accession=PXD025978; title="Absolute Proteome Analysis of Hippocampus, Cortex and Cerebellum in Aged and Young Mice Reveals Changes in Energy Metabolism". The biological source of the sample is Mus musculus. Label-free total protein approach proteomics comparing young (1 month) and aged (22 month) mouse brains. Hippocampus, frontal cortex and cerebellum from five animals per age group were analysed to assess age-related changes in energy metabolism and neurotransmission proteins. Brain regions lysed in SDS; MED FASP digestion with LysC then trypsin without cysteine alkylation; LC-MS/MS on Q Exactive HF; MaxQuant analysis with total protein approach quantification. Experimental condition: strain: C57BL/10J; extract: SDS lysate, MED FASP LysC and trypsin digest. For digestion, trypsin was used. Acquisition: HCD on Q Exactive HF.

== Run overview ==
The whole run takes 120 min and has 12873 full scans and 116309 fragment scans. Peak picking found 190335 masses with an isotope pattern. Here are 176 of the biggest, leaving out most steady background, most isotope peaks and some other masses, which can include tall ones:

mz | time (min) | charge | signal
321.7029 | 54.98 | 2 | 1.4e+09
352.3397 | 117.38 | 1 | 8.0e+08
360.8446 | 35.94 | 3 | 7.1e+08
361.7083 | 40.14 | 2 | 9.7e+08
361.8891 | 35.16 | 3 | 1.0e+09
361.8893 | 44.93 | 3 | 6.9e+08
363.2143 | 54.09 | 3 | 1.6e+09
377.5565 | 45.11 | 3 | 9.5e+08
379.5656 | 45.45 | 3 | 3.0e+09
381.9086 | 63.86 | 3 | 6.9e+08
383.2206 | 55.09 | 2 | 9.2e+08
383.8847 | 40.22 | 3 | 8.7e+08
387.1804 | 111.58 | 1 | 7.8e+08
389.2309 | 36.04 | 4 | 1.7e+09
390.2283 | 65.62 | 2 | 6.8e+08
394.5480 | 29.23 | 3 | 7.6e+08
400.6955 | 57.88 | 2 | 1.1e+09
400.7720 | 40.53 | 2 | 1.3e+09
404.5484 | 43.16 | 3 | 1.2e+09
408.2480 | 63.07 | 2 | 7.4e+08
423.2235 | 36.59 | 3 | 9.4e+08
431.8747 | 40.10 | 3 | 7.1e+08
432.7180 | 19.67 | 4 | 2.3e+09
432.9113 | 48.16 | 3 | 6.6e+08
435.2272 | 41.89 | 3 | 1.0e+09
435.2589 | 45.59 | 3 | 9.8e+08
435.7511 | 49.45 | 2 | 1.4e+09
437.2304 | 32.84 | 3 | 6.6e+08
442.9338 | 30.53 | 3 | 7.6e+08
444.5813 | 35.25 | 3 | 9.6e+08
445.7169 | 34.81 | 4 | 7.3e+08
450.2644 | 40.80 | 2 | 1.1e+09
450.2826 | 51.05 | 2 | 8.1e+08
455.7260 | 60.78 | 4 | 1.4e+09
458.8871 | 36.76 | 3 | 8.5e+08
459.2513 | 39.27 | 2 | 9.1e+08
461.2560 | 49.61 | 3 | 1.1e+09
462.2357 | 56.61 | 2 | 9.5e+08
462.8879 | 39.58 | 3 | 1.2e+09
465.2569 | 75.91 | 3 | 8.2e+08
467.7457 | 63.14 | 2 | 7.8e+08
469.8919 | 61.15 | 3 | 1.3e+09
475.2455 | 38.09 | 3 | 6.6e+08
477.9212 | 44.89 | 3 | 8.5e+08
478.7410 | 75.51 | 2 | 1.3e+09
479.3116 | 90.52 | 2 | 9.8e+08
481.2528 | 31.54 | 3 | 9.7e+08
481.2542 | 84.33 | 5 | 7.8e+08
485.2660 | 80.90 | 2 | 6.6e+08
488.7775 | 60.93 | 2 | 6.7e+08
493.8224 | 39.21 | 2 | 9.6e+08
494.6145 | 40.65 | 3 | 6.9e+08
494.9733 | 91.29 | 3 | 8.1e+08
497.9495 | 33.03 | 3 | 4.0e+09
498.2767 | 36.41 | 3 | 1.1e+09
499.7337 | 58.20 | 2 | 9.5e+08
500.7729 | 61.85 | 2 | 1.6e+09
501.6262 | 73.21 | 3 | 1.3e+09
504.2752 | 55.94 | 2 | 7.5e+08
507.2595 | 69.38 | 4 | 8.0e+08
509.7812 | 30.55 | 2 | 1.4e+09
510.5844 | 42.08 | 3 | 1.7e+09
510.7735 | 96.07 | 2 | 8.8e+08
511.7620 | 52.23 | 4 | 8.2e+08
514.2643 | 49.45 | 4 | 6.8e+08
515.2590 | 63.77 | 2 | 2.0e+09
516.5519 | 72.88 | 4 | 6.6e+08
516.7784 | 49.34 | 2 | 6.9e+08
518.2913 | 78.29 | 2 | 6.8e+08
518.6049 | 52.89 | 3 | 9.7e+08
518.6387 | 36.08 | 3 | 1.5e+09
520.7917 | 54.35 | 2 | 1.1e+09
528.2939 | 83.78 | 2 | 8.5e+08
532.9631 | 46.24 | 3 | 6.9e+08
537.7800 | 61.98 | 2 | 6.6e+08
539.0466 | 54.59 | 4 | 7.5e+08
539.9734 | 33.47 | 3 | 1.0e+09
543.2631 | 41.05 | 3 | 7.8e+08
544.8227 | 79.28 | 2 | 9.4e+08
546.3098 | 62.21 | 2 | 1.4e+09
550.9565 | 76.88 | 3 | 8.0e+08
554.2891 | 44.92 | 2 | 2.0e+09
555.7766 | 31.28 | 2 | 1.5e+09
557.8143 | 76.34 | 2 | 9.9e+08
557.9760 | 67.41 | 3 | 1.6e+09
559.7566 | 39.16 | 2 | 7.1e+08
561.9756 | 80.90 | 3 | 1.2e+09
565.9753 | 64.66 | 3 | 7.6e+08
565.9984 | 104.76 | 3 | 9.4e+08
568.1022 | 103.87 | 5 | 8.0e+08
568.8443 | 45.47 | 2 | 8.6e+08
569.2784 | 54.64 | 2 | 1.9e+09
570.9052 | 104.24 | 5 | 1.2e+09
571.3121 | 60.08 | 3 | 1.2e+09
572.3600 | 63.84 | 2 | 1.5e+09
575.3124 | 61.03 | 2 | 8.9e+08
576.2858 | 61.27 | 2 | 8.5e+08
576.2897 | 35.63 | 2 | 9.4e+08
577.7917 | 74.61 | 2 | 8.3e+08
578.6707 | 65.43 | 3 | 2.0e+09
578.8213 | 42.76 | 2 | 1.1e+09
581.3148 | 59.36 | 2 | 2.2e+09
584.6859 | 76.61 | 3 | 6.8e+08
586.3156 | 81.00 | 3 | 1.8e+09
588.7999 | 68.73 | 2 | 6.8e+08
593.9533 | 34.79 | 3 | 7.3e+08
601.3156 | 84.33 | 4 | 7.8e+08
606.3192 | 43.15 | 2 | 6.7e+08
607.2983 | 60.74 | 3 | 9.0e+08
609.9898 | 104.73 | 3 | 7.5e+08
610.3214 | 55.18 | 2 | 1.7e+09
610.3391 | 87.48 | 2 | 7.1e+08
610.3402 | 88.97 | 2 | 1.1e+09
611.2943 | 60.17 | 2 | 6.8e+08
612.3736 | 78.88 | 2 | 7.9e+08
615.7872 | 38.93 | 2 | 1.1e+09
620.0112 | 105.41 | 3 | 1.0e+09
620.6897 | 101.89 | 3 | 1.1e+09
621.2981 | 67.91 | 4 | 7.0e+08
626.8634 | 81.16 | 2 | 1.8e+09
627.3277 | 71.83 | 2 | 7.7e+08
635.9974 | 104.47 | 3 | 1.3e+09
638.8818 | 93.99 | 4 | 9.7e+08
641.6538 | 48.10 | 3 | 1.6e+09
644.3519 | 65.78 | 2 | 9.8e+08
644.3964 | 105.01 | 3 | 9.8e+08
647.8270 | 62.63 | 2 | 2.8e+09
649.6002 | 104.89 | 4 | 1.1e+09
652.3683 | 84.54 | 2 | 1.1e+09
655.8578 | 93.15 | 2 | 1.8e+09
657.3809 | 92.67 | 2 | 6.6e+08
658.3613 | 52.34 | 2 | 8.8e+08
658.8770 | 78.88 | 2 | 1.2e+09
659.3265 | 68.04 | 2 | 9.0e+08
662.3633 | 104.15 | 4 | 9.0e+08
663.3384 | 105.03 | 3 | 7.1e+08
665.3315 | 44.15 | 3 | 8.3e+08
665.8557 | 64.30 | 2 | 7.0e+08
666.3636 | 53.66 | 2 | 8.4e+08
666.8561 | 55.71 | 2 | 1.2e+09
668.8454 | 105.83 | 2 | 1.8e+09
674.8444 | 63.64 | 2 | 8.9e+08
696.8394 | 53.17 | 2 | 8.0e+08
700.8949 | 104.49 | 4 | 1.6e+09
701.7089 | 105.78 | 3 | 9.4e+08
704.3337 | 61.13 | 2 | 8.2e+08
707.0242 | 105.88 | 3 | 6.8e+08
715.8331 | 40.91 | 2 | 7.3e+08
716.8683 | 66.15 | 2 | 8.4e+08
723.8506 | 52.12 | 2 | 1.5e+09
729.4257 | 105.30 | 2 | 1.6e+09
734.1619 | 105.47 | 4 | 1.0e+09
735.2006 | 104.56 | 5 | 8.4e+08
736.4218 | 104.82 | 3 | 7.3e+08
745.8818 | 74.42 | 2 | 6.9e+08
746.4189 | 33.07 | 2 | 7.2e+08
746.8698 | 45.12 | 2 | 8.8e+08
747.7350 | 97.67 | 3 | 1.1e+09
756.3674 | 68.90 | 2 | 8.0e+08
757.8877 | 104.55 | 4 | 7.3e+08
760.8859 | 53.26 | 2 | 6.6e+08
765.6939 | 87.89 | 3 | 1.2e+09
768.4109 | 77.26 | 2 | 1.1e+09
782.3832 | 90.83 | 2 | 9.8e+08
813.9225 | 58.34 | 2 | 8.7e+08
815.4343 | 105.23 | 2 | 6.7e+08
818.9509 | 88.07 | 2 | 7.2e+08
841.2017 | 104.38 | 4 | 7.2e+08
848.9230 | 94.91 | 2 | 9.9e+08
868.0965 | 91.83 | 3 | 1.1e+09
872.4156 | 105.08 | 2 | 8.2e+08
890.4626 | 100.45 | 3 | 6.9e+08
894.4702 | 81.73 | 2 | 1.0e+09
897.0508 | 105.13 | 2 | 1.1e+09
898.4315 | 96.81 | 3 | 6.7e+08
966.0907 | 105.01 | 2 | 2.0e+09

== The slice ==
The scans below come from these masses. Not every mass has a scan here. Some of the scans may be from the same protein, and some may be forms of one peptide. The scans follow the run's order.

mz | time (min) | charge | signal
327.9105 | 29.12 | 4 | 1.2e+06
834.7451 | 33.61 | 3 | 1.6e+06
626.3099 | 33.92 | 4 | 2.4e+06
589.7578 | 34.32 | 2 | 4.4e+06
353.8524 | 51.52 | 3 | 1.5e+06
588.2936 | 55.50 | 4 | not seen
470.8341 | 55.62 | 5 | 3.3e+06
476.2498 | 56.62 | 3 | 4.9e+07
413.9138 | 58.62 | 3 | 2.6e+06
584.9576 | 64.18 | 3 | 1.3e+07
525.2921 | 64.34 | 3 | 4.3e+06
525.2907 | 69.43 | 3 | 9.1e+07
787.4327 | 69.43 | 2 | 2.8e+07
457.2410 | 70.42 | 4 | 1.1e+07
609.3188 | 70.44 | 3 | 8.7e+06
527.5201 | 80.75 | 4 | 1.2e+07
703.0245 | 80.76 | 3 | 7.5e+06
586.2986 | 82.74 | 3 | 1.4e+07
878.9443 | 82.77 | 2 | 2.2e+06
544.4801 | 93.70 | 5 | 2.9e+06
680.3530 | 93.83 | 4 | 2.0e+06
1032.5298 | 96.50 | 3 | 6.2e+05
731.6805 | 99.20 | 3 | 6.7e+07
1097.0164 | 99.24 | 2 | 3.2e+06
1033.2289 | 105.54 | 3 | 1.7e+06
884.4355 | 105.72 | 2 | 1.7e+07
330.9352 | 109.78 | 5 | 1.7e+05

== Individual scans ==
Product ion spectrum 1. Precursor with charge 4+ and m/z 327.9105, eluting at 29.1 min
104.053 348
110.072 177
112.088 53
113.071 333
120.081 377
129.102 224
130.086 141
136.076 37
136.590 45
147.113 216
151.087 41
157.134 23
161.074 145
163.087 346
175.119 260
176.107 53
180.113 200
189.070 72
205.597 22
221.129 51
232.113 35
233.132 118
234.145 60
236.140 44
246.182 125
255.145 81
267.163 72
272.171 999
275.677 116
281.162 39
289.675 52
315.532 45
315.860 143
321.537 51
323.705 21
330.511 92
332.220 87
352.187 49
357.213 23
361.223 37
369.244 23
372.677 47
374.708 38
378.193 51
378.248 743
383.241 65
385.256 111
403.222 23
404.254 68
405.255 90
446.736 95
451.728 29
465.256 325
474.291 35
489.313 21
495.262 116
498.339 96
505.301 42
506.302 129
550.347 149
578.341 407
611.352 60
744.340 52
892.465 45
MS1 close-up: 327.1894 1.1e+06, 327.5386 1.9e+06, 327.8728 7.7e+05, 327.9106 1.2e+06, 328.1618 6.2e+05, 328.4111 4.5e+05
Peak identities: 104.053 imm(M), 110.072 imm(H), 129.102 y1-H2O, 130.086 y1-NH3, 147.113 y1, 161.074 a2, 189.070 b2, 246.182 y2, 330.511 y9+++, 357.213 y3-H2O, 374.708 y6++, 403.222 y7++, 446.736 y8++, 474.291 y4, 495.262 y9++, 611.352 y5, 892.465 y8
Hits:
  MGMPSGHHVEVK	0.99
From: Zinc finger CCCH-type antiviral protein 1 (Zc3hav1, Q3UPF5)

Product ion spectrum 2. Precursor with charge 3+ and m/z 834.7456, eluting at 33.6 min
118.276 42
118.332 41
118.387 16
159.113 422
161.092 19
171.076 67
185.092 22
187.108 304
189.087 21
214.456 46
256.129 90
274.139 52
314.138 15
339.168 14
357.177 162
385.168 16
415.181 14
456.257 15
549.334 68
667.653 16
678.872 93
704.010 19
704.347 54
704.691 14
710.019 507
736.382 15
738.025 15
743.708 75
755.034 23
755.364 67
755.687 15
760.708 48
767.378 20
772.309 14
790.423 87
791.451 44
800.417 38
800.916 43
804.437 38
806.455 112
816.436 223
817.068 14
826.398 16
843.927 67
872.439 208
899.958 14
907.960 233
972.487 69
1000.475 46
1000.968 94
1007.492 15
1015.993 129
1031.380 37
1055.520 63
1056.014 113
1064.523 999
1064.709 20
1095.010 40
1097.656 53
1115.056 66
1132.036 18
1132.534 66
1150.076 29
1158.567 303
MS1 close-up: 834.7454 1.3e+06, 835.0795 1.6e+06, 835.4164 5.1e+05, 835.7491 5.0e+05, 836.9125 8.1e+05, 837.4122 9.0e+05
Peak identities: 159.113 a2, 161.092 int. ST-CO, 171.076 int. ST-H2O, 185.092 int. PS, 187.108 b2, 189.087 int. ST, 256.129 b3-H2O, 274.139 b3, 314.138 int. PSE, 357.177 b4-H2O, 415.181 int. TPSE, 549.334 y11++, 678.872 y14++, 736.382 y15++, 800.417 y16++, 800.916 y16++ isotope, 843.927 y17++, 872.439 y18++, 907.960 y19++, 972.487 y20++, 1007.492 y21-NH3++, 1015.993 y21++, 1055.520 y22-H2O++, 1056.014 y22-NH3++, 1064.523 y22++, 1097.656 y11, 1115.056 y23++, 1158.567 y24++
Hits:
  SVSTPSEAGSQDSGDGAVGSRRGPIK	0.90
From: Cytoplasmic dynein 1 intermediate chain 2 (Dync1i2, O88487)

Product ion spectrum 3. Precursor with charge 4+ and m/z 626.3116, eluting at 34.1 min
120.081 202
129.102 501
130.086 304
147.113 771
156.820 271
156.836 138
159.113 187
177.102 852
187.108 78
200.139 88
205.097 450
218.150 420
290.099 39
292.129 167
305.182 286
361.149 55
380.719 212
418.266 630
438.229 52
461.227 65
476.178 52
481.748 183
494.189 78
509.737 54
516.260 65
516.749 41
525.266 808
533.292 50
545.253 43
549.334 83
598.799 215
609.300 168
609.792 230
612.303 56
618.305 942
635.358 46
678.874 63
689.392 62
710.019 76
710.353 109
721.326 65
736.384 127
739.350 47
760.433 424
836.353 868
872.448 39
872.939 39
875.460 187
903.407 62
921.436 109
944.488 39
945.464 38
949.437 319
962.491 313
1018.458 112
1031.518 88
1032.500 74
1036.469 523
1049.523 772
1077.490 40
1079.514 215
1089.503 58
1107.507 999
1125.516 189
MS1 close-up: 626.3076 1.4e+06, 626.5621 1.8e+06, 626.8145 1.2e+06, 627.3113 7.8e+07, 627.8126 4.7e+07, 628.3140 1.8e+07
The same neutral mass as scan 2, in a different charge state and at about the same time. Recurring here: scan 2's b2, y11++, y14++, y15++ and y18++.
Peak identities: 129.102 y1-H2O, 130.086 y1-NH3, 147.113 y1, 159.113 a2, 187.108 b2, 549.334 y11++, 635.358 y13++, 678.874 y14++, 710.019 y22+++, 710.353 y22+++ isotope, 736.384 y15++, 872.448 y18++, 903.407 b10, 1036.469 b22-NH3++
Hits:
  SVSTPSEAGSQDSGDGAVGSRRGPIK	0.90
From: Cytoplasmic dynein 1 intermediate chain 2 (Dync1i2, O88487)
Likely also present: GFSSDARDLSAK, 2+, precursor 627.31. Ions: 205.097 b2, 218.150 y2, 292.129 b3, 305.182 y3, 418.266 y4, 494.189 b5, 533.292 y5, 689.392 y6, 721.326 b7, 760.433 y7, 836.353 b8, 875.460 y8, 949.437 b9, 962.491 y9, 1049.523 y10, 1107.507 b11

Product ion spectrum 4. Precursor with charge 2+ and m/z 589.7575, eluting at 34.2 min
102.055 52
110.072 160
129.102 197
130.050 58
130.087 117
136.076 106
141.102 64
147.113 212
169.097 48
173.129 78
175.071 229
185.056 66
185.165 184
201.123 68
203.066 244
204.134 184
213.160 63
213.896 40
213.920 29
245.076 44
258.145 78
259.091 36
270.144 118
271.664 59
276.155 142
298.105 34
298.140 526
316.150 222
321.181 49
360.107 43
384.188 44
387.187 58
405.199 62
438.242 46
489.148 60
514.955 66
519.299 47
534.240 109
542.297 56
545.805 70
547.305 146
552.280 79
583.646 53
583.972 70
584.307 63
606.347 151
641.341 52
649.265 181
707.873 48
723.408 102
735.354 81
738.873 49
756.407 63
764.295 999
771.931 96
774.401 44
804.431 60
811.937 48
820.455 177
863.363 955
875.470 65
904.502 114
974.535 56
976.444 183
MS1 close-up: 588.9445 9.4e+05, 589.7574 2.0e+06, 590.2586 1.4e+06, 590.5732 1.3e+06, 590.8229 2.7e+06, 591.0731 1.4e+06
Peak identities: 102.055 imm(E), 129.102 y1-H2O, 130.087 y1-NH3, 147.113 y1, 173.129 int. SL-CO, 175.071 a2, 185.056 b2-H2O, 185.165 int. LV-CO, 201.123 int. SL, 203.066 b2, 213.160 int. LV, 245.076 int. DE, 258.145 y2-H2O, 259.091 int. EE, 276.155 y2, 298.140 b3-H2O, 316.150 b3, 360.107 int. DDE, 387.187 y3-H2O, 405.199 y3, 489.148 int. DDEE, 534.240 y4, 649.265 y5, 764.295 y6, 863.363 y7, 976.444 y8
Hits:
  DSLVDDEEEK	0.99
From: Thioredoxin-related transmembrane protein 4 (Tmx4, Q8C0L0)

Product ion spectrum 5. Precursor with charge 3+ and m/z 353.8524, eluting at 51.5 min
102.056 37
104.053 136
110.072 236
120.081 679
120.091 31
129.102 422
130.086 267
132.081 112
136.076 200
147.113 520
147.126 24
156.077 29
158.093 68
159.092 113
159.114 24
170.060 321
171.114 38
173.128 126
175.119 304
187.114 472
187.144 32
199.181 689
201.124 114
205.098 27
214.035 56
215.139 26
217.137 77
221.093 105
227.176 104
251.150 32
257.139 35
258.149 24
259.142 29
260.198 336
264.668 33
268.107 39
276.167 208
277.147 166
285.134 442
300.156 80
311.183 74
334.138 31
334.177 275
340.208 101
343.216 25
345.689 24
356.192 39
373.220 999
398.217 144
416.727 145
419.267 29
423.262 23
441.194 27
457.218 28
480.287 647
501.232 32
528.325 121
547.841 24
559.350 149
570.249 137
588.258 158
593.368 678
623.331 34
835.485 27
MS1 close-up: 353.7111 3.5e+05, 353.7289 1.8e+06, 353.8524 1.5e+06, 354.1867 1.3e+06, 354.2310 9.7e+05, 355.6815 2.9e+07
Peak identities: 110.072 imm(H), 120.081 imm(F), 158.093 y1-NH3, 175.119 y1, 187.114 y3++, 257.139 a2, 259.142 y2-NH3, 276.167 y2, 285.134 b2, 356.192 y3-NH3, 373.220 y3, 398.217 b3, 441.194 int. HLCS, 501.232 b4, 570.249 b5-H2O, 588.258 b5
Hits:
  FHLCSVPTR	0.99
From: AP-2 complex subunit alpha-2 (Ap2a2, P17427)

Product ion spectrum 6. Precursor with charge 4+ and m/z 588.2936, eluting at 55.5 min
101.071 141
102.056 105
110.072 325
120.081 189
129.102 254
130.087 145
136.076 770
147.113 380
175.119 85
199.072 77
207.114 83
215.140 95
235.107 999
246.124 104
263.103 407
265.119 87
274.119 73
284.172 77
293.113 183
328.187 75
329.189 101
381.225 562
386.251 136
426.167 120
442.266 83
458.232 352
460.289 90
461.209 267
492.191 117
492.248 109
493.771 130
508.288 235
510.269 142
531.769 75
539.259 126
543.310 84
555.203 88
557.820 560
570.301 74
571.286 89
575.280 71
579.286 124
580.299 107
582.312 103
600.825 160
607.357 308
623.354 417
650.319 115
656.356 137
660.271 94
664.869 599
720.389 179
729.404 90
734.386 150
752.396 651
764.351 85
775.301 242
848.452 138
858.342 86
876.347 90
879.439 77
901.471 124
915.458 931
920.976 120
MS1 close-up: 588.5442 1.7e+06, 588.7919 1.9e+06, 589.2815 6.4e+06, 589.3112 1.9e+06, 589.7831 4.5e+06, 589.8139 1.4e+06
Peak identities: 101.071 imm(Q), 102.056 a1, 110.072 imm(H), 129.102 y1-H2O, 130.087 y1-NH3, 147.113 y1, 328.187 int. VVE, 386.251 y6++, 508.288 y8++, 557.820 y9++, 607.357 y10++, 656.356 y11-NH3++, 660.271 b7-H2O, 664.869 y11++, 720.389 y12-NH3++, 775.301 b8-H2O, 876.347 b9-H2O, 920.976 y16++
Hits:
  EDGAHPADTQDVVEDALRQRK	0.90
From: Thioredoxin-related transmembrane protein 4 (Tmx4, Q8C0L0)
Likely also present: DFYELEPHK, 2+, precursor 589.28. Ions: 263.103 b2, 284.172 y2, 381.225 y3, 426.167 b3, 510.269 y4, 623.354 y5, 752.396 y6, 915.458 y7

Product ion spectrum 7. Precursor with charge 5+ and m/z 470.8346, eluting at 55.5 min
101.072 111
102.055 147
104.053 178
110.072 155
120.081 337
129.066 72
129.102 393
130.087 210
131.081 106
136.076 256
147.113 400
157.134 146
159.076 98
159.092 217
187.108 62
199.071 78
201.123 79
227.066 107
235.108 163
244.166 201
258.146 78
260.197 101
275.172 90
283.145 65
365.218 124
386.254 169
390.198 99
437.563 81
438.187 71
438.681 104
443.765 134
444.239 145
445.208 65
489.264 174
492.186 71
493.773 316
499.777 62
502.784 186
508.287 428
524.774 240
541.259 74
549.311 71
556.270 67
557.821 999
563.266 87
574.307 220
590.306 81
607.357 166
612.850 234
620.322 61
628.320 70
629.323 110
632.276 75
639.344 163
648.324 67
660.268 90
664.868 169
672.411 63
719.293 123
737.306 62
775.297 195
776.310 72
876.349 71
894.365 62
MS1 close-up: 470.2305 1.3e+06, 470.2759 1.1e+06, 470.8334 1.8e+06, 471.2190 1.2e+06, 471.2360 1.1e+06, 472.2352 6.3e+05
Same neutral mass as scan 6, in a different charge state and at about the same time. Recurring here: that scan's y1, y6++, y8++, y9++, y10++ and y11++.
Peak identities: 101.072 imm(Q), 102.055 a1, 110.072 imm(H), 129.102 y1-H2O, 130.087 y1-NH3, 147.113 y1, 227.066 b2-H2O, 386.254 y6++, 438.681 b9-H2O++, 443.765 y7++, 492.186 b5-H2O, 499.777 y8-NH3++, 508.287 y8++, 549.311 y9-NH3++, 557.821 y9++, 607.357 y10++, 660.268 b7-H2O, 664.868 y11++, 775.297 b8-H2O, 876.349 b9-H2O, 894.365 b9
Hits:
  EDGAHPADTQDVVEDALRQRK	0.90
From: Thioredoxin-related transmembrane protein 4 (Tmx4, Q8C0L0)

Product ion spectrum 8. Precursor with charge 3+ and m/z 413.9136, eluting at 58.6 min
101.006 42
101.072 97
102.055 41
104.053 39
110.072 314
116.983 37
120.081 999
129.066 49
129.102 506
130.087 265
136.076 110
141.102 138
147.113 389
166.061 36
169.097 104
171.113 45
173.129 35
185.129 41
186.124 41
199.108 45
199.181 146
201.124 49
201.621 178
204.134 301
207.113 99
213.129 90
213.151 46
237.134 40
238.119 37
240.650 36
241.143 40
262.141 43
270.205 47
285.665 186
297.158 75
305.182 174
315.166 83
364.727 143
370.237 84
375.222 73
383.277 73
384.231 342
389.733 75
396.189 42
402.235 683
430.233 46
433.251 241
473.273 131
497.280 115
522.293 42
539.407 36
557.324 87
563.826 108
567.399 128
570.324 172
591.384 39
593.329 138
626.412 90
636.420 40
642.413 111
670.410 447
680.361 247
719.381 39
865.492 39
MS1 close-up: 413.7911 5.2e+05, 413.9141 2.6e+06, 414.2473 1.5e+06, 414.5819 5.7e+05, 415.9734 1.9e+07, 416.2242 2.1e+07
Peak identities: 129.102 y1-H2O, 130.087 y1-NH3, 141.102 int. PA-CO, 147.113 y1, 169.097 int. PA, 171.113 int. PT-CO, 185.129 int. LA, 186.124 y2-H2O, 199.108 int. PT, 199.181 a2, 201.621 y4++, 204.134 y2, 285.665 y6++, 305.182 y3, 375.222 b7-H2O++, 383.277 b3, 384.231 b7++, 402.235 y4, 473.273 y5, 539.407 a5, 563.826 y11++, 567.399 b5, 570.324 y6, 642.413 a6, 670.410 b6
Hits:
  LLRLACPAPTGK	0.99
From: Proline-rich transmembrane protein 3 (Prrt3, Q6PE13)

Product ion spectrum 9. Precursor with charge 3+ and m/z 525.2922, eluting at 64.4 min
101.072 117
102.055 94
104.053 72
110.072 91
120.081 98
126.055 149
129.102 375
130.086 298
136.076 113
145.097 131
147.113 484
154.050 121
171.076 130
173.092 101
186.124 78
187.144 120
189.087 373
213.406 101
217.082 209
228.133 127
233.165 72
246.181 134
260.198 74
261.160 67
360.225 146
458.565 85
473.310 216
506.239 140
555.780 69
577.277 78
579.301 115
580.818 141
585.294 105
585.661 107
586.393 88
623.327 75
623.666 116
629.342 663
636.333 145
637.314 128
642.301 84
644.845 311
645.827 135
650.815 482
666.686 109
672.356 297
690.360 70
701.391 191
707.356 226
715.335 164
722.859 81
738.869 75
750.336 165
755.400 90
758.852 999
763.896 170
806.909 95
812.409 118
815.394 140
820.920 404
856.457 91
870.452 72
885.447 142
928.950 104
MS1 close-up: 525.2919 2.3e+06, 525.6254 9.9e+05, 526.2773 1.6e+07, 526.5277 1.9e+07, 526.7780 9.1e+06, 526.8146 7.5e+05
Peak identities: 101.072 imm(Q), 129.102 y1-H2O, 130.086 y1-NH3, 145.097 a2, 147.113 y1, 173.092 b2, 260.198 y2, 580.818 y10++, 585.294 b11-NH3++, 636.333 y11-NH3++, 644.845 y11++, 701.391 y12++
Hits:
  ATIQDVLRSDSQLK	0.90
From: AP-2 complex subunit alpha-2 (Ap2a2, P17427)

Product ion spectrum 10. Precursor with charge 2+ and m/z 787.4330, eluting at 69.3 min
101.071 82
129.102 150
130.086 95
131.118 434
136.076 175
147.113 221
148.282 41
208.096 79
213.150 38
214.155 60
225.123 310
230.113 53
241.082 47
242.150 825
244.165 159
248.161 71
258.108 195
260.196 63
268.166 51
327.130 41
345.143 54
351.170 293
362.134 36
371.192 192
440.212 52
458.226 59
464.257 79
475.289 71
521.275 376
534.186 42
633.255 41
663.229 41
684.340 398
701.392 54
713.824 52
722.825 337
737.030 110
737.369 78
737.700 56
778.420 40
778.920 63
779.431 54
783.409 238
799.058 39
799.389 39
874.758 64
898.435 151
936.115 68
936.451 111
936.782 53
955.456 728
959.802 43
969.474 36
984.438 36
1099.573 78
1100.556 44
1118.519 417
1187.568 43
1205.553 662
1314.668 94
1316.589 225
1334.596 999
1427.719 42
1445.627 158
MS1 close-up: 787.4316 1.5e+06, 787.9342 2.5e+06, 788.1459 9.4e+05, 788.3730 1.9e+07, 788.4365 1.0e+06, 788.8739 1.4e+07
Same neutral mass as scan 9, in a different charge state, but 5 min later. The peaks in common include that scan's y1, y2 and y12++.
Peak identities: 101.071 imm(Q), 129.102 y1-H2O, 130.086 y1-NH3, 147.113 y1, 260.196 y2, 268.166 b3-H2O, 475.289 y4, 701.392 y12++, 778.420 p-H2O++, 778.920 p-NH3++, 1099.573 b10, 1314.668 b12
Hits:
  ATIQDVLRSDSQLK	0.90
From: AP-2 complex subunit alpha-2 (Ap2a2, P17427)

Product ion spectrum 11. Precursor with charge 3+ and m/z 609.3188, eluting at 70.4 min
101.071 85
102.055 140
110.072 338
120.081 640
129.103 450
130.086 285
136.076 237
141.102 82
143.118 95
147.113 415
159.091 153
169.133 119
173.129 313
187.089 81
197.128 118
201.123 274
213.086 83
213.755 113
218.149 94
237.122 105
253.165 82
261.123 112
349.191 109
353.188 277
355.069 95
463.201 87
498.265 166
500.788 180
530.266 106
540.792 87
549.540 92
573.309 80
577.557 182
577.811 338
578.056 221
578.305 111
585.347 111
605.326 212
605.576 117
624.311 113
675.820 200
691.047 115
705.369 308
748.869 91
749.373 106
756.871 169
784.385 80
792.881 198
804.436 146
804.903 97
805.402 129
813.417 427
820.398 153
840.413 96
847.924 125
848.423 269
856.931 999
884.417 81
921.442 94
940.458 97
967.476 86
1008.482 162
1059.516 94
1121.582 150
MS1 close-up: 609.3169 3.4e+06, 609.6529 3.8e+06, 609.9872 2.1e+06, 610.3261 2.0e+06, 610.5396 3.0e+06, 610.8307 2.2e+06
Peak identities: 101.071 imm(Q), 102.055 imm(E), 120.081 imm(F), 129.103 y1-H2O, 130.086 y1-NH3, 147.113 y1, 159.091 imm(W), 173.129 a2, 201.123 b2, 353.188 y5++, 705.369 y5, 756.871 y11++, 804.903 y12-NH3++, 805.402 y12-NH3++ isotope, 813.417 y12++, 820.398 y6, 840.413 b13++, 847.924 y13-H2O++, 848.423 y13-NH3++, 856.931 y13++, 1121.582 b9
Hits:
  LSLNRQFFDERWSK	0.99
From: Cytoplasmic dynein 1 intermediate chain 2 (Dync1i2, O88487)

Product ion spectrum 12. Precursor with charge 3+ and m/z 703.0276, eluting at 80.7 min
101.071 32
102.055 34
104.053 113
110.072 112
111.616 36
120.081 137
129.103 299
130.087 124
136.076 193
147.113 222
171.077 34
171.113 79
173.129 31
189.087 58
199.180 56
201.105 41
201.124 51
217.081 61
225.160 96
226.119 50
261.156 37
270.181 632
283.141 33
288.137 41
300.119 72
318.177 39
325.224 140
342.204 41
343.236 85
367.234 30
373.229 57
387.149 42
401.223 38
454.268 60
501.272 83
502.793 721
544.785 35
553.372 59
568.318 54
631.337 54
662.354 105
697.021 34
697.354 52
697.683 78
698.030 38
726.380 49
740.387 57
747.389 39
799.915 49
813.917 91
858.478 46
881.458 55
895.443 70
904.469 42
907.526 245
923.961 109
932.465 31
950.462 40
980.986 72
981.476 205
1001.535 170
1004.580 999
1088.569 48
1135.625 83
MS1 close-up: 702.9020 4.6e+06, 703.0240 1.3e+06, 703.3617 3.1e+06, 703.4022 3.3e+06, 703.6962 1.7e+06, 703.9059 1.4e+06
Peak identities: 101.071 imm(Q), 102.055 imm(E), 104.053 imm(M), 120.081 imm(F), 129.103 y1-H2O, 130.087 y1-NH3, 136.076 imm(Y), 147.113 y1, 189.087 a2, 217.081 b2, 261.156 y2, 318.177 y3, 544.785 b9++, 697.021 p-H2O+++, 697.354 p-NH3+++, 697.683 p-NH3+++ isotope, 740.387 b12++, 813.917 b13++, 895.443 b14++, 904.469 a8, 923.961 b15++, 932.465 b8, 980.986 b16++, 1088.569 b9
Hits:
  SEFRQNLGRMFIFYGNK	0.99
From: AP-2 complex subunit alpha-2 (Ap2a2, P17427)
Likely also present: LGVMPPEQPLPVK, 2+, precursor 702.90. Ions: 171.113 b2, 270.181 b3, 343.236 y3, 401.223 b4, 553.372 y5, 907.526 y8, 1004.580 y9, 1135.625 y10

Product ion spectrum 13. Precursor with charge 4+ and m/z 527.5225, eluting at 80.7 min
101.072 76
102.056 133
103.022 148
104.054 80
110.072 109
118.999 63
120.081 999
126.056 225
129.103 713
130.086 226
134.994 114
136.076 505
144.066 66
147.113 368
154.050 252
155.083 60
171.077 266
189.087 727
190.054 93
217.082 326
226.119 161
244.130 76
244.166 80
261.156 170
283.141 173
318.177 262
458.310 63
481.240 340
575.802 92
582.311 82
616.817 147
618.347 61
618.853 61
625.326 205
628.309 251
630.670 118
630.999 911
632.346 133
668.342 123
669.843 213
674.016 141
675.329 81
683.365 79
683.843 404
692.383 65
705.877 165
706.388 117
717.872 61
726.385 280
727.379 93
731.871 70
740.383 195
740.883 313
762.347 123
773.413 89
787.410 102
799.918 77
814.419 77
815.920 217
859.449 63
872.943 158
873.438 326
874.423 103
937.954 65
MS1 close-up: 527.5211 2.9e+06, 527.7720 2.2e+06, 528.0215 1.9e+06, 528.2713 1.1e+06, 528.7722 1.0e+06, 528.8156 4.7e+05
Same neutral mass as scan 12, at another charge and at about the same time. The peaks in common include scan 12's b2, b12++, y1, y2 and y3.
Peak identities: 101.072 imm(Q), 102.056 imm(E), 104.054 imm(M), 120.081 imm(F), 129.103 y1-H2O, 130.086 y1-NH3, 136.076 imm(Y), 147.113 y1, 189.087 a2, 217.082 b2, 244.130 y2-NH3, 261.156 y2, 318.177 y3, 481.240 y4, 616.817 y10++, 628.309 y5, 630.999 y15+++, 674.016 y16+++, 675.329 b11-NH3++, 683.843 b11++, 731.871 b12-NH3++, 740.383 b12++, 740.883 b12++ isotope, 762.347 b6
Hits:
  SEFRQNLGRMFIFYGNK	0.99
From: AP-2 complex subunit alpha-2 (Ap2a2, P17427)

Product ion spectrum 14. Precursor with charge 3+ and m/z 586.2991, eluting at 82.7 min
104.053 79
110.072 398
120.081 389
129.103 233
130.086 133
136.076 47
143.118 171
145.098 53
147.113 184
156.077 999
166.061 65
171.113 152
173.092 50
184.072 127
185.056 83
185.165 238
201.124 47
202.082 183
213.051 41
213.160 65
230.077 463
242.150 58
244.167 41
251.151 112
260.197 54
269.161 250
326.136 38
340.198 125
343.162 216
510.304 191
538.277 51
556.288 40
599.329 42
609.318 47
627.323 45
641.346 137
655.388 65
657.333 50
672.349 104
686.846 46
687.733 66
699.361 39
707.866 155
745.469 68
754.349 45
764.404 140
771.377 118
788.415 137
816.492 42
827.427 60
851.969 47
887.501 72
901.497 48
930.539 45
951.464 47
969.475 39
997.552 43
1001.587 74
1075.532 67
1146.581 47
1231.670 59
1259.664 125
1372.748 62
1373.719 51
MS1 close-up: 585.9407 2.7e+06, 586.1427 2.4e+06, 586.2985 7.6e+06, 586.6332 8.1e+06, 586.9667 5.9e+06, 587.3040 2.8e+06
Peak identities: 104.053 imm(M), 110.072 imm(H), 120.081 imm(F), 143.118 int. GL-CO, 156.077 y1, 171.113 int. GL, 202.082 a2, 213.051 b2-NH3, 230.077 b2, 242.150 int. GLA, 251.151 y2-H2O, 269.161 y2, 326.136 b3-NH3, 340.198 y3, 343.162 b3, 510.304 y5, 641.346 y6, 657.333 b6, 672.349 y12++, 699.361 y13-NH3++, 707.866 y13++, 754.349 b7-NH3, 764.404 y14++, 771.377 b7, 788.415 y7, 951.464 b9-H2O, 969.475 b9
Hits:
  NDLASRNPTFMGLALH	0.99
From: AP-2 complex subunit alpha-2 (Ap2a2, P17427)

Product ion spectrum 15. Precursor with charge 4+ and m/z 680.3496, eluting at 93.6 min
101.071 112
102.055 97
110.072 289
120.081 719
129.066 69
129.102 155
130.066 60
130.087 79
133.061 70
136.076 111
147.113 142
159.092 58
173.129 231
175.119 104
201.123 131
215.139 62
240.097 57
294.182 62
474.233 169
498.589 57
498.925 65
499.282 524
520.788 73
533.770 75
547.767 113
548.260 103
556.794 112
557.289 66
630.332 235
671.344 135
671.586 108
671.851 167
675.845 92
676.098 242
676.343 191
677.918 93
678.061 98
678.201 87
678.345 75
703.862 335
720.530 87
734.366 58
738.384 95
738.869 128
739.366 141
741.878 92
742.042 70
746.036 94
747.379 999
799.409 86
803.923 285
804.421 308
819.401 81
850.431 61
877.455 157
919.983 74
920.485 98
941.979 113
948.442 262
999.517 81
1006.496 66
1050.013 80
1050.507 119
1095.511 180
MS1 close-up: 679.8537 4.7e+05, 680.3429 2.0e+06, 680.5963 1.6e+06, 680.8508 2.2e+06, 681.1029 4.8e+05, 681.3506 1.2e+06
Peak identities: 101.071 a1, 102.055 imm(E), 110.072 imm(H), 120.081 imm(F), 173.129 int. LS-CO, 175.119 y1, 201.123 int. LS, 240.097 b2-NH3, 474.233 b8-H2O++, 498.589 y12+++, 498.925 y12+++ isotope, 499.282 y8++, 547.767 b9-H2O++, 548.260 b9-NH3++, 556.794 y9++, 630.332 y10++, 675.845 p-H2O++++, 676.098 p-NH3++++, 676.343 p-NH3++++ isotope, 703.862 y11++, 738.869 y12-NH3++, 739.366 y12-NH3++ isotope, 746.036 y18+++, 747.379 y12++, 803.923 y13++, 804.421 y13++ isotope, 819.401 b7-NH3, 877.455 y14++, 941.979 y15++, 948.442 b8-NH3, 1006.496 y16++, 1050.013 y17++, 1050.507 y17++ isotope, 1095.511 b9-NH3
Hits:
  QQILHSEEFLSFFDHSTRIVER	0.99
From: Cytoplasmic dynein 1 intermediate chain 2 (Dync1i2, O88487)

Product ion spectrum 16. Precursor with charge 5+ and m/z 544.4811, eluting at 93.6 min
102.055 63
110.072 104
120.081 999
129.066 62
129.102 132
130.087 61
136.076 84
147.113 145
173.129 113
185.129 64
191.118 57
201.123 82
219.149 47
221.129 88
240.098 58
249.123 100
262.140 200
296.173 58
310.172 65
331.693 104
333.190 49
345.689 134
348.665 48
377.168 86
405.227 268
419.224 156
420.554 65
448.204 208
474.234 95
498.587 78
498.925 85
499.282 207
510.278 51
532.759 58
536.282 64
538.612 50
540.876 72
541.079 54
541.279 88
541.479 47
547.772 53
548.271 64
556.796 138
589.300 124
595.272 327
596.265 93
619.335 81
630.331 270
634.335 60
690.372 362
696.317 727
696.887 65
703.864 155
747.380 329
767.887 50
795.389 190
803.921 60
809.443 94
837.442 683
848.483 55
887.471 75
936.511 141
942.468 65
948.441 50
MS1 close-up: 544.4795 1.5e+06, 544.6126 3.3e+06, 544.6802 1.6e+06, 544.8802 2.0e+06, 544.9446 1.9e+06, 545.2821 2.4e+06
The same neutral mass as scan 15, at another charge and at about the same time. Recurring here: that scan's y8++, y9++, y10++, y11++, y12++, y12+++ and y13++.
Peak identities: 102.055 imm(E), 110.072 imm(H), 120.081 imm(F), 240.098 b2-NH3, 333.190 y8+++, 420.554 y10+++, 474.234 b8-H2O++, 498.587 y12+++, 498.925 y12+++ isotope, 499.282 y8++, 536.282 y13+++, 540.876 p-H2O^5, 541.079 p-NH3^5, 541.279 p-NH3^5 isotope, 541.479 p-NH3^5 2nd isotope, 547.772 b9-H2O++, 548.271 b9-H2O++ isotope, 556.796 y9++, 630.331 y10++, 703.864 y11++, 747.380 y12++, 795.389 b13-NH3++, 803.921 y13++, 948.441 b8-NH3
Hits:
  QQILHSEEFLSFFDHSTRIVER	0.90
From: Cytoplasmic dynein 1 intermediate chain 2 (Dync1i2, O88487)

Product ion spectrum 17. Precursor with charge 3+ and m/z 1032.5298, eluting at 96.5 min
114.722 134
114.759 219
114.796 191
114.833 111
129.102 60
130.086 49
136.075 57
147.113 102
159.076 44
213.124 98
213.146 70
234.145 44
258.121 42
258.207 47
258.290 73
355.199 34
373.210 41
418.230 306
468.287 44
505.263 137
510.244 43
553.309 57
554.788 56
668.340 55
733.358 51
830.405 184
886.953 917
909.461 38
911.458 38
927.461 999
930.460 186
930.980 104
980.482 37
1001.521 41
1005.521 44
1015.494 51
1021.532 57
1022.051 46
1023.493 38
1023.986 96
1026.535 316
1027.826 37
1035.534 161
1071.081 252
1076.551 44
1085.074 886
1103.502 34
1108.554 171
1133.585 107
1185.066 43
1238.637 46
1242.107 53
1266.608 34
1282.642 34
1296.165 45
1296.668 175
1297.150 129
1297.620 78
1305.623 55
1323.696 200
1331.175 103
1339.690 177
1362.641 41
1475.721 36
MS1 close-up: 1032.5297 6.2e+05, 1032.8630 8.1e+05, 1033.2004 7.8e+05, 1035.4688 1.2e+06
Peak identities: 129.102 y1-H2O, 130.086 y1-NH3, 147.113 y1, 234.145 y2, 373.210 int. GLTT, 418.230 y4, 505.263 y5, 733.358 y7, 830.405 y8, 886.953 b16++, 909.461 y9-H2O, 927.461 y9, 930.460 b17++, 1026.535 y10, 1035.534 b19++, 1076.551 b20-NH3++, 1085.074 b20++, 1133.585 b21++, 1296.165 b24++, 1323.696 y13, 1331.175 b25-NH3++, 1339.690 b25++
Hits:
  RREAEALLQSMGLTTDSPIVPPPMSPSSK	0.90
From: Cytoplasmic dynein 1 intermediate chain 2 (Dync1i2, O88487)

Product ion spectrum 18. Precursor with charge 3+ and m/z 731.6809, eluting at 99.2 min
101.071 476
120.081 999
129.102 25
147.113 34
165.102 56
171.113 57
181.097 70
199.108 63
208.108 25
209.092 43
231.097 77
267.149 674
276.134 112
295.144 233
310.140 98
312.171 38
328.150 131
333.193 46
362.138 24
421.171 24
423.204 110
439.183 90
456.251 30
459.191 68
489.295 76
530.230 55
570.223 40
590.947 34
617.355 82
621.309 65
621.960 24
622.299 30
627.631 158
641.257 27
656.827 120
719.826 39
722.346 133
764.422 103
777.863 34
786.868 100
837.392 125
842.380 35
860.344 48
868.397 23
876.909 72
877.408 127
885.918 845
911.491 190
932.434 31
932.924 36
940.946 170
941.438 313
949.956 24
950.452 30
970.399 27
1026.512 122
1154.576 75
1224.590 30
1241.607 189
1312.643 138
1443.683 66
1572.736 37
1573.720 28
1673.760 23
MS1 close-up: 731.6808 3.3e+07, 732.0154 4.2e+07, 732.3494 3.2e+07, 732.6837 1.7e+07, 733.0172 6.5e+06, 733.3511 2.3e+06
Peak identities: 101.071 imm(Q), 120.081 imm(F), 129.102 y1-H2O, 147.113 y1, 171.113 int. PT-CO, 181.097 int. PT-H2O, 199.108 int. PT, 231.097 int. TE, 267.149 a2, 276.134 int. FQ, 295.144 b2, 310.140 int. PTE-H2O, 328.150 int. PTE, 333.193 y2, 362.138 int. TEM, 423.204 b3, 456.251 y6++, 459.191 int. PTEM, 489.295 y3, 530.230 int. PTEMA, 590.947 y14+++, 617.355 y4, 621.309 b5, 656.827 y10++, 722.346 y11++, 764.422 y5, 777.863 y12-H2O++, 786.868 y12++, 837.392 y13++, 876.909 y14-H2O++, 877.408 y14-NH3++, 885.918 y14++, 911.491 y6, 940.946 y15-H2O++, 941.438 y15-NH3++, 949.956 y15++, 950.452 y15++ isotope, 1026.512 y7, 1154.576 y8, 1224.590 y9-NH3, 1241.607 y9, 1312.643 y10, 1443.683 y11, 1572.736 y12
Hits:
  FFQPTEMASQDFFQRWK	0.99
From: AP-2 complex subunit alpha-2 (Ap2a2, P17427)

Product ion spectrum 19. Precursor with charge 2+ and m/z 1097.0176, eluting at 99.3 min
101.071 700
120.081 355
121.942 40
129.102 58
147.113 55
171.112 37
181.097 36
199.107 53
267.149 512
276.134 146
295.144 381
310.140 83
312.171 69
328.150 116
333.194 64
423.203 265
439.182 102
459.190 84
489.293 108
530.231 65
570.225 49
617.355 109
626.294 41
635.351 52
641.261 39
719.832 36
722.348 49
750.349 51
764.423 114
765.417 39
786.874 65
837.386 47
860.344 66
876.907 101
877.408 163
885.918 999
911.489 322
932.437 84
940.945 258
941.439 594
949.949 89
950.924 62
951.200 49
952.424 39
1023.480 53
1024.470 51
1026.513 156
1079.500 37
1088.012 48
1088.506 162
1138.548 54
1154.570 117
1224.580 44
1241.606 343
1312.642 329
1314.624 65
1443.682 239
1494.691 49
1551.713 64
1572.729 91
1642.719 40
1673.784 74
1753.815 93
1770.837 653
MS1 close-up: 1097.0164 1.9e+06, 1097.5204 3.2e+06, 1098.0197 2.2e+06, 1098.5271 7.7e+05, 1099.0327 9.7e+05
The same neutral mass as scan 18, at another charge and at about the same time. The peaks in common include scan 18's y10, y11, y11++, y12, y12++, y13++, y14++ and y15++.
Peak identities: 101.071 imm(Q), 120.081 imm(F), 129.102 y1-H2O, 147.113 y1, 171.112 int. PT-CO, 181.097 int. PT-H2O, 199.107 int. PT, 267.149 a2, 276.134 int. FQ, 295.144 b2, 310.140 int. PTE-H2O, 328.150 int. PTE, 333.194 y2, 423.203 b3, 459.190 int. PTEM, 489.293 y3, 530.231 int. PTEMA, 617.355 y4, 722.348 y11++, 750.349 b6, 764.423 y5, 786.874 y12++, 837.386 y13++, 876.907 y14-H2O++, 877.408 y14-NH3++, 885.918 y14++, 911.489 y6, 940.945 y15-H2O++, 941.439 y15-NH3++, 949.949 y15++, 952.424 b8, 1023.480 y16++, 1026.513 y7, 1088.012 p-H2O++, 1088.506 p-NH3++, 1154.570 y8, 1224.580 y9-NH3, 1241.606 y9, 1312.642 y10, 1443.682 y11, 1572.729 y12, 1673.784 y13, 1753.815 y14-NH3, 1770.837 y14
Hits:
  FFQPTEMASQDFFQRWK	0.99
From: AP-2 complex subunit alpha-2 (Ap2a2, P17427)

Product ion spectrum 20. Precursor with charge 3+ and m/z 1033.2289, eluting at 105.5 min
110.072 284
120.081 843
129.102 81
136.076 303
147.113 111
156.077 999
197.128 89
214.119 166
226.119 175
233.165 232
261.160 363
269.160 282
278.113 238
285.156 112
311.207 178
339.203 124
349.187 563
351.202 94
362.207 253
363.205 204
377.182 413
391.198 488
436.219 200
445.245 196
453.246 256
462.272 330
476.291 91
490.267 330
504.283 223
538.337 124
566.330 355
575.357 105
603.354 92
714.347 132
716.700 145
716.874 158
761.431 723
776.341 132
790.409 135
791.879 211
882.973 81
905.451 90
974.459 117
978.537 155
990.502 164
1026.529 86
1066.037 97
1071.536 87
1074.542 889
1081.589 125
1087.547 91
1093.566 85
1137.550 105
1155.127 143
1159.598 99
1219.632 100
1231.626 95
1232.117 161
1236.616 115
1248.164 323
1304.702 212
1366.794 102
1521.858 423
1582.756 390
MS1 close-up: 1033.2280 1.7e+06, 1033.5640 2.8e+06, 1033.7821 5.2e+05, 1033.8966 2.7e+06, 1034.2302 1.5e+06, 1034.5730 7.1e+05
Peak identities: 110.072 imm(H), 120.081 imm(F), 129.102 a2, 136.076 imm(Y), 156.077 y1, 214.119 b3, 269.160 y2, 278.113 int. GGY, 285.156 int. GNL, 349.187 a4, 377.182 b4, 391.198 int. GGYI, 462.272 a5, 490.267 b5, 575.357 a6, 603.354 b6, 761.431 y13++, 882.973 y16++, 1081.589 y20++, 1155.127 y21++, 1219.632 y22++, 1248.164 y23++, 1304.702 y24++, 1521.858 y13
Hits:
  VGGYILGEFGNLIAGDPRSSPLIQFNLLH	0.90
From: AP-2 complex subunit alpha-2 (Ap2a2, P17427)

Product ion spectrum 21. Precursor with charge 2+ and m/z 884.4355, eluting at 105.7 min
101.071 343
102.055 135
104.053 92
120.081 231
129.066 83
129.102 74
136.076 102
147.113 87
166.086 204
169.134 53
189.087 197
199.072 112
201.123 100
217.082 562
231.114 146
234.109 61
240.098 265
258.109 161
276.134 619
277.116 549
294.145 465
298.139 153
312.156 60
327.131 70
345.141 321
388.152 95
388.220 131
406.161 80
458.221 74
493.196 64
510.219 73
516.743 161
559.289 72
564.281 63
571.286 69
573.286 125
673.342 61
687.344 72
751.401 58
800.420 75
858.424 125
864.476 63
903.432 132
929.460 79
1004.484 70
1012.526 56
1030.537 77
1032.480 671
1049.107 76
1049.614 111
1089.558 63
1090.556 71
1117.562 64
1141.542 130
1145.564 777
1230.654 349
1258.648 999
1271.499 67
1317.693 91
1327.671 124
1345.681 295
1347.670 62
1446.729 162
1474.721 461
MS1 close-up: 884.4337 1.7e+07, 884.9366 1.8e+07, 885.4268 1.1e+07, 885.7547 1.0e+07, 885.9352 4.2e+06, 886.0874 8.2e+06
Peak identities: 101.071 imm(Q), 102.055 imm(E), 120.081 imm(F), 166.086 y1, 189.087 a2, 199.072 b2-H2O, 201.123 int. TV, 217.082 b2, 240.098 int. EQ-H2O, 258.109 int. EQ, 276.134 y2-H2O, 277.116 y2-NH3, 294.145 y2, 298.139 b3-H2O, 327.131 int. SEQ-H2O, 345.141 int. SEQ, 406.161 y3-NH3, 458.221 int. LSEQ, 493.196 y4-NH3, 510.219 y4, 516.743 b9++, 564.281 b10-H2O++, 573.286 b10++, 673.342 b12++, 687.344 b6, 800.420 b7, 903.432 b8, 1004.484 a9, 1032.480 b9, 1117.562 a10, 1145.564 b10, 1230.654 a11, 1258.648 b11, 1327.671 b12-H2O, 1345.681 b12, 1347.670 y11-H2O, 1446.729 a13, 1474.721 b13
Hits:
  DTVSQRLCELLSEQF	0.99
From: AP-2 complex subunit alpha-2 (Ap2a2, P17427)

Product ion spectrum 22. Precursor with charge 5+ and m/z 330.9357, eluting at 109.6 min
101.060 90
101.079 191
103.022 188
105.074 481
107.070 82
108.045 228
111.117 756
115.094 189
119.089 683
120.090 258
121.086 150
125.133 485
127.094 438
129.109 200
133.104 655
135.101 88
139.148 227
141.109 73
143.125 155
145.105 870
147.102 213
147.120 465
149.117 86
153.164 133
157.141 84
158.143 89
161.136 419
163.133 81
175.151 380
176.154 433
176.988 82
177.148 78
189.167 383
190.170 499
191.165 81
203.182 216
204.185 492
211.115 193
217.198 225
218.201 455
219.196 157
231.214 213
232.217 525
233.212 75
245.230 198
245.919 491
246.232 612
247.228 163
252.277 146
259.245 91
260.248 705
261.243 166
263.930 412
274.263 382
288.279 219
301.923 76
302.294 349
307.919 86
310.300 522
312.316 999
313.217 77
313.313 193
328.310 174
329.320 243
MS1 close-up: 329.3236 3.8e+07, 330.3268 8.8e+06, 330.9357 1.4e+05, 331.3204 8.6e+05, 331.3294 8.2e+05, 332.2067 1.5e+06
Peak identities: no ion series assigned
Hits: unassigned

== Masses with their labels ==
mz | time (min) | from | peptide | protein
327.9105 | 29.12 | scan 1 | MGMPSGHHVEVK | Zc3hav1
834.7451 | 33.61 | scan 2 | SVSTPSEAGSQDSGDGAVGSRRGPIK | Dync1i2
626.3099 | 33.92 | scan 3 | SVSTPSEAGSQDSGDGAVGSRRGPIK | Dync1i2
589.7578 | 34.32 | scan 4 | DSLVDDEEEK | Tmx4
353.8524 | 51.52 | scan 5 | FHLCSVPTR | Ap2a2
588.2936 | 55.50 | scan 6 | EDGAHPADTQDVVEDALRQRK | Tmx4
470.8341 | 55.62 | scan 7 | EDGAHPADTQDVVEDALRQRK | Tmx4
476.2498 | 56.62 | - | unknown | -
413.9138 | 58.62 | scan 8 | LLRLACPAPTGK | Prrt3
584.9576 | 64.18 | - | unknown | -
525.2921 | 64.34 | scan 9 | ATIQDVLRSDSQLK | Ap2a2
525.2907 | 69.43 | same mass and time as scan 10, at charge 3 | ATIQDVLRSDSQLK | Ap2a2
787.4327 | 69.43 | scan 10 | ATIQDVLRSDSQLK | Ap2a2
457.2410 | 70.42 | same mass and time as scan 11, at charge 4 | LSLNRQFFDERWSK | Dync1i2
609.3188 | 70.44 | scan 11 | LSLNRQFFDERWSK | Dync1i2
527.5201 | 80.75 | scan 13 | SEFRQNLGRMFIFYGNK | Ap2a2
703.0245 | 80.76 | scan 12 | SEFRQNLGRMFIFYGNK | Ap2a2
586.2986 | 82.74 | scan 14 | NDLASRNPTFMGLALH | Ap2a2
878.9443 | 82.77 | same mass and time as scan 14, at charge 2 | NDLASRNPTFMGLALH | Ap2a2
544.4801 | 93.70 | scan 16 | QQILHSEEFLSFFDHSTRIVER | Dync1i2
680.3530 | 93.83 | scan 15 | QQILHSEEFLSFFDHSTRIVER | Dync1i2
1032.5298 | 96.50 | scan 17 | RREAEALLQSMGLTTDSPIVPPPMSPSSK | Dync1i2
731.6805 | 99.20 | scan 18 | FFQPTEMASQDFFQRWK | Ap2a2
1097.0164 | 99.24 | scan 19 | FFQPTEMASQDFFQRWK | Ap2a2
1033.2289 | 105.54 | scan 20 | VGGYILGEFGNLIAGDPRSSPLIQFNLLH | Ap2a2
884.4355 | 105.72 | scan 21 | DTVSQRLCELLSEQF | Ap2a2
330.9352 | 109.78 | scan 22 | unknown | -

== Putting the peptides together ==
- Scans 2, 3, 11, 15, 16 and 17: 4 peptides of Cytoplasmic dynein 1 intermediate chain 2 (Dync1i2, O88487). These scans cover residues 57-111, 188-209 and 239-252 of its 612 residues.
- Scans 4, 6 and 7: 2 peptides of Thioredoxin-related transmembrane protein 4 (Tmx4, Q8C0L0). These scans cover residues 254-263 and 307-327 of its 335 residues.
- Scans 5, 9, 10, 12, 13, 14, 18, 19, 20 and 21: 7 peptides of AP-2 complex subunit alpha-2 (Ap2a2, P17427). These scans cover residues 118-133, 498-526, 529-537, 556-569, 728-744, 825-841 and 924-938 of its 938 residues.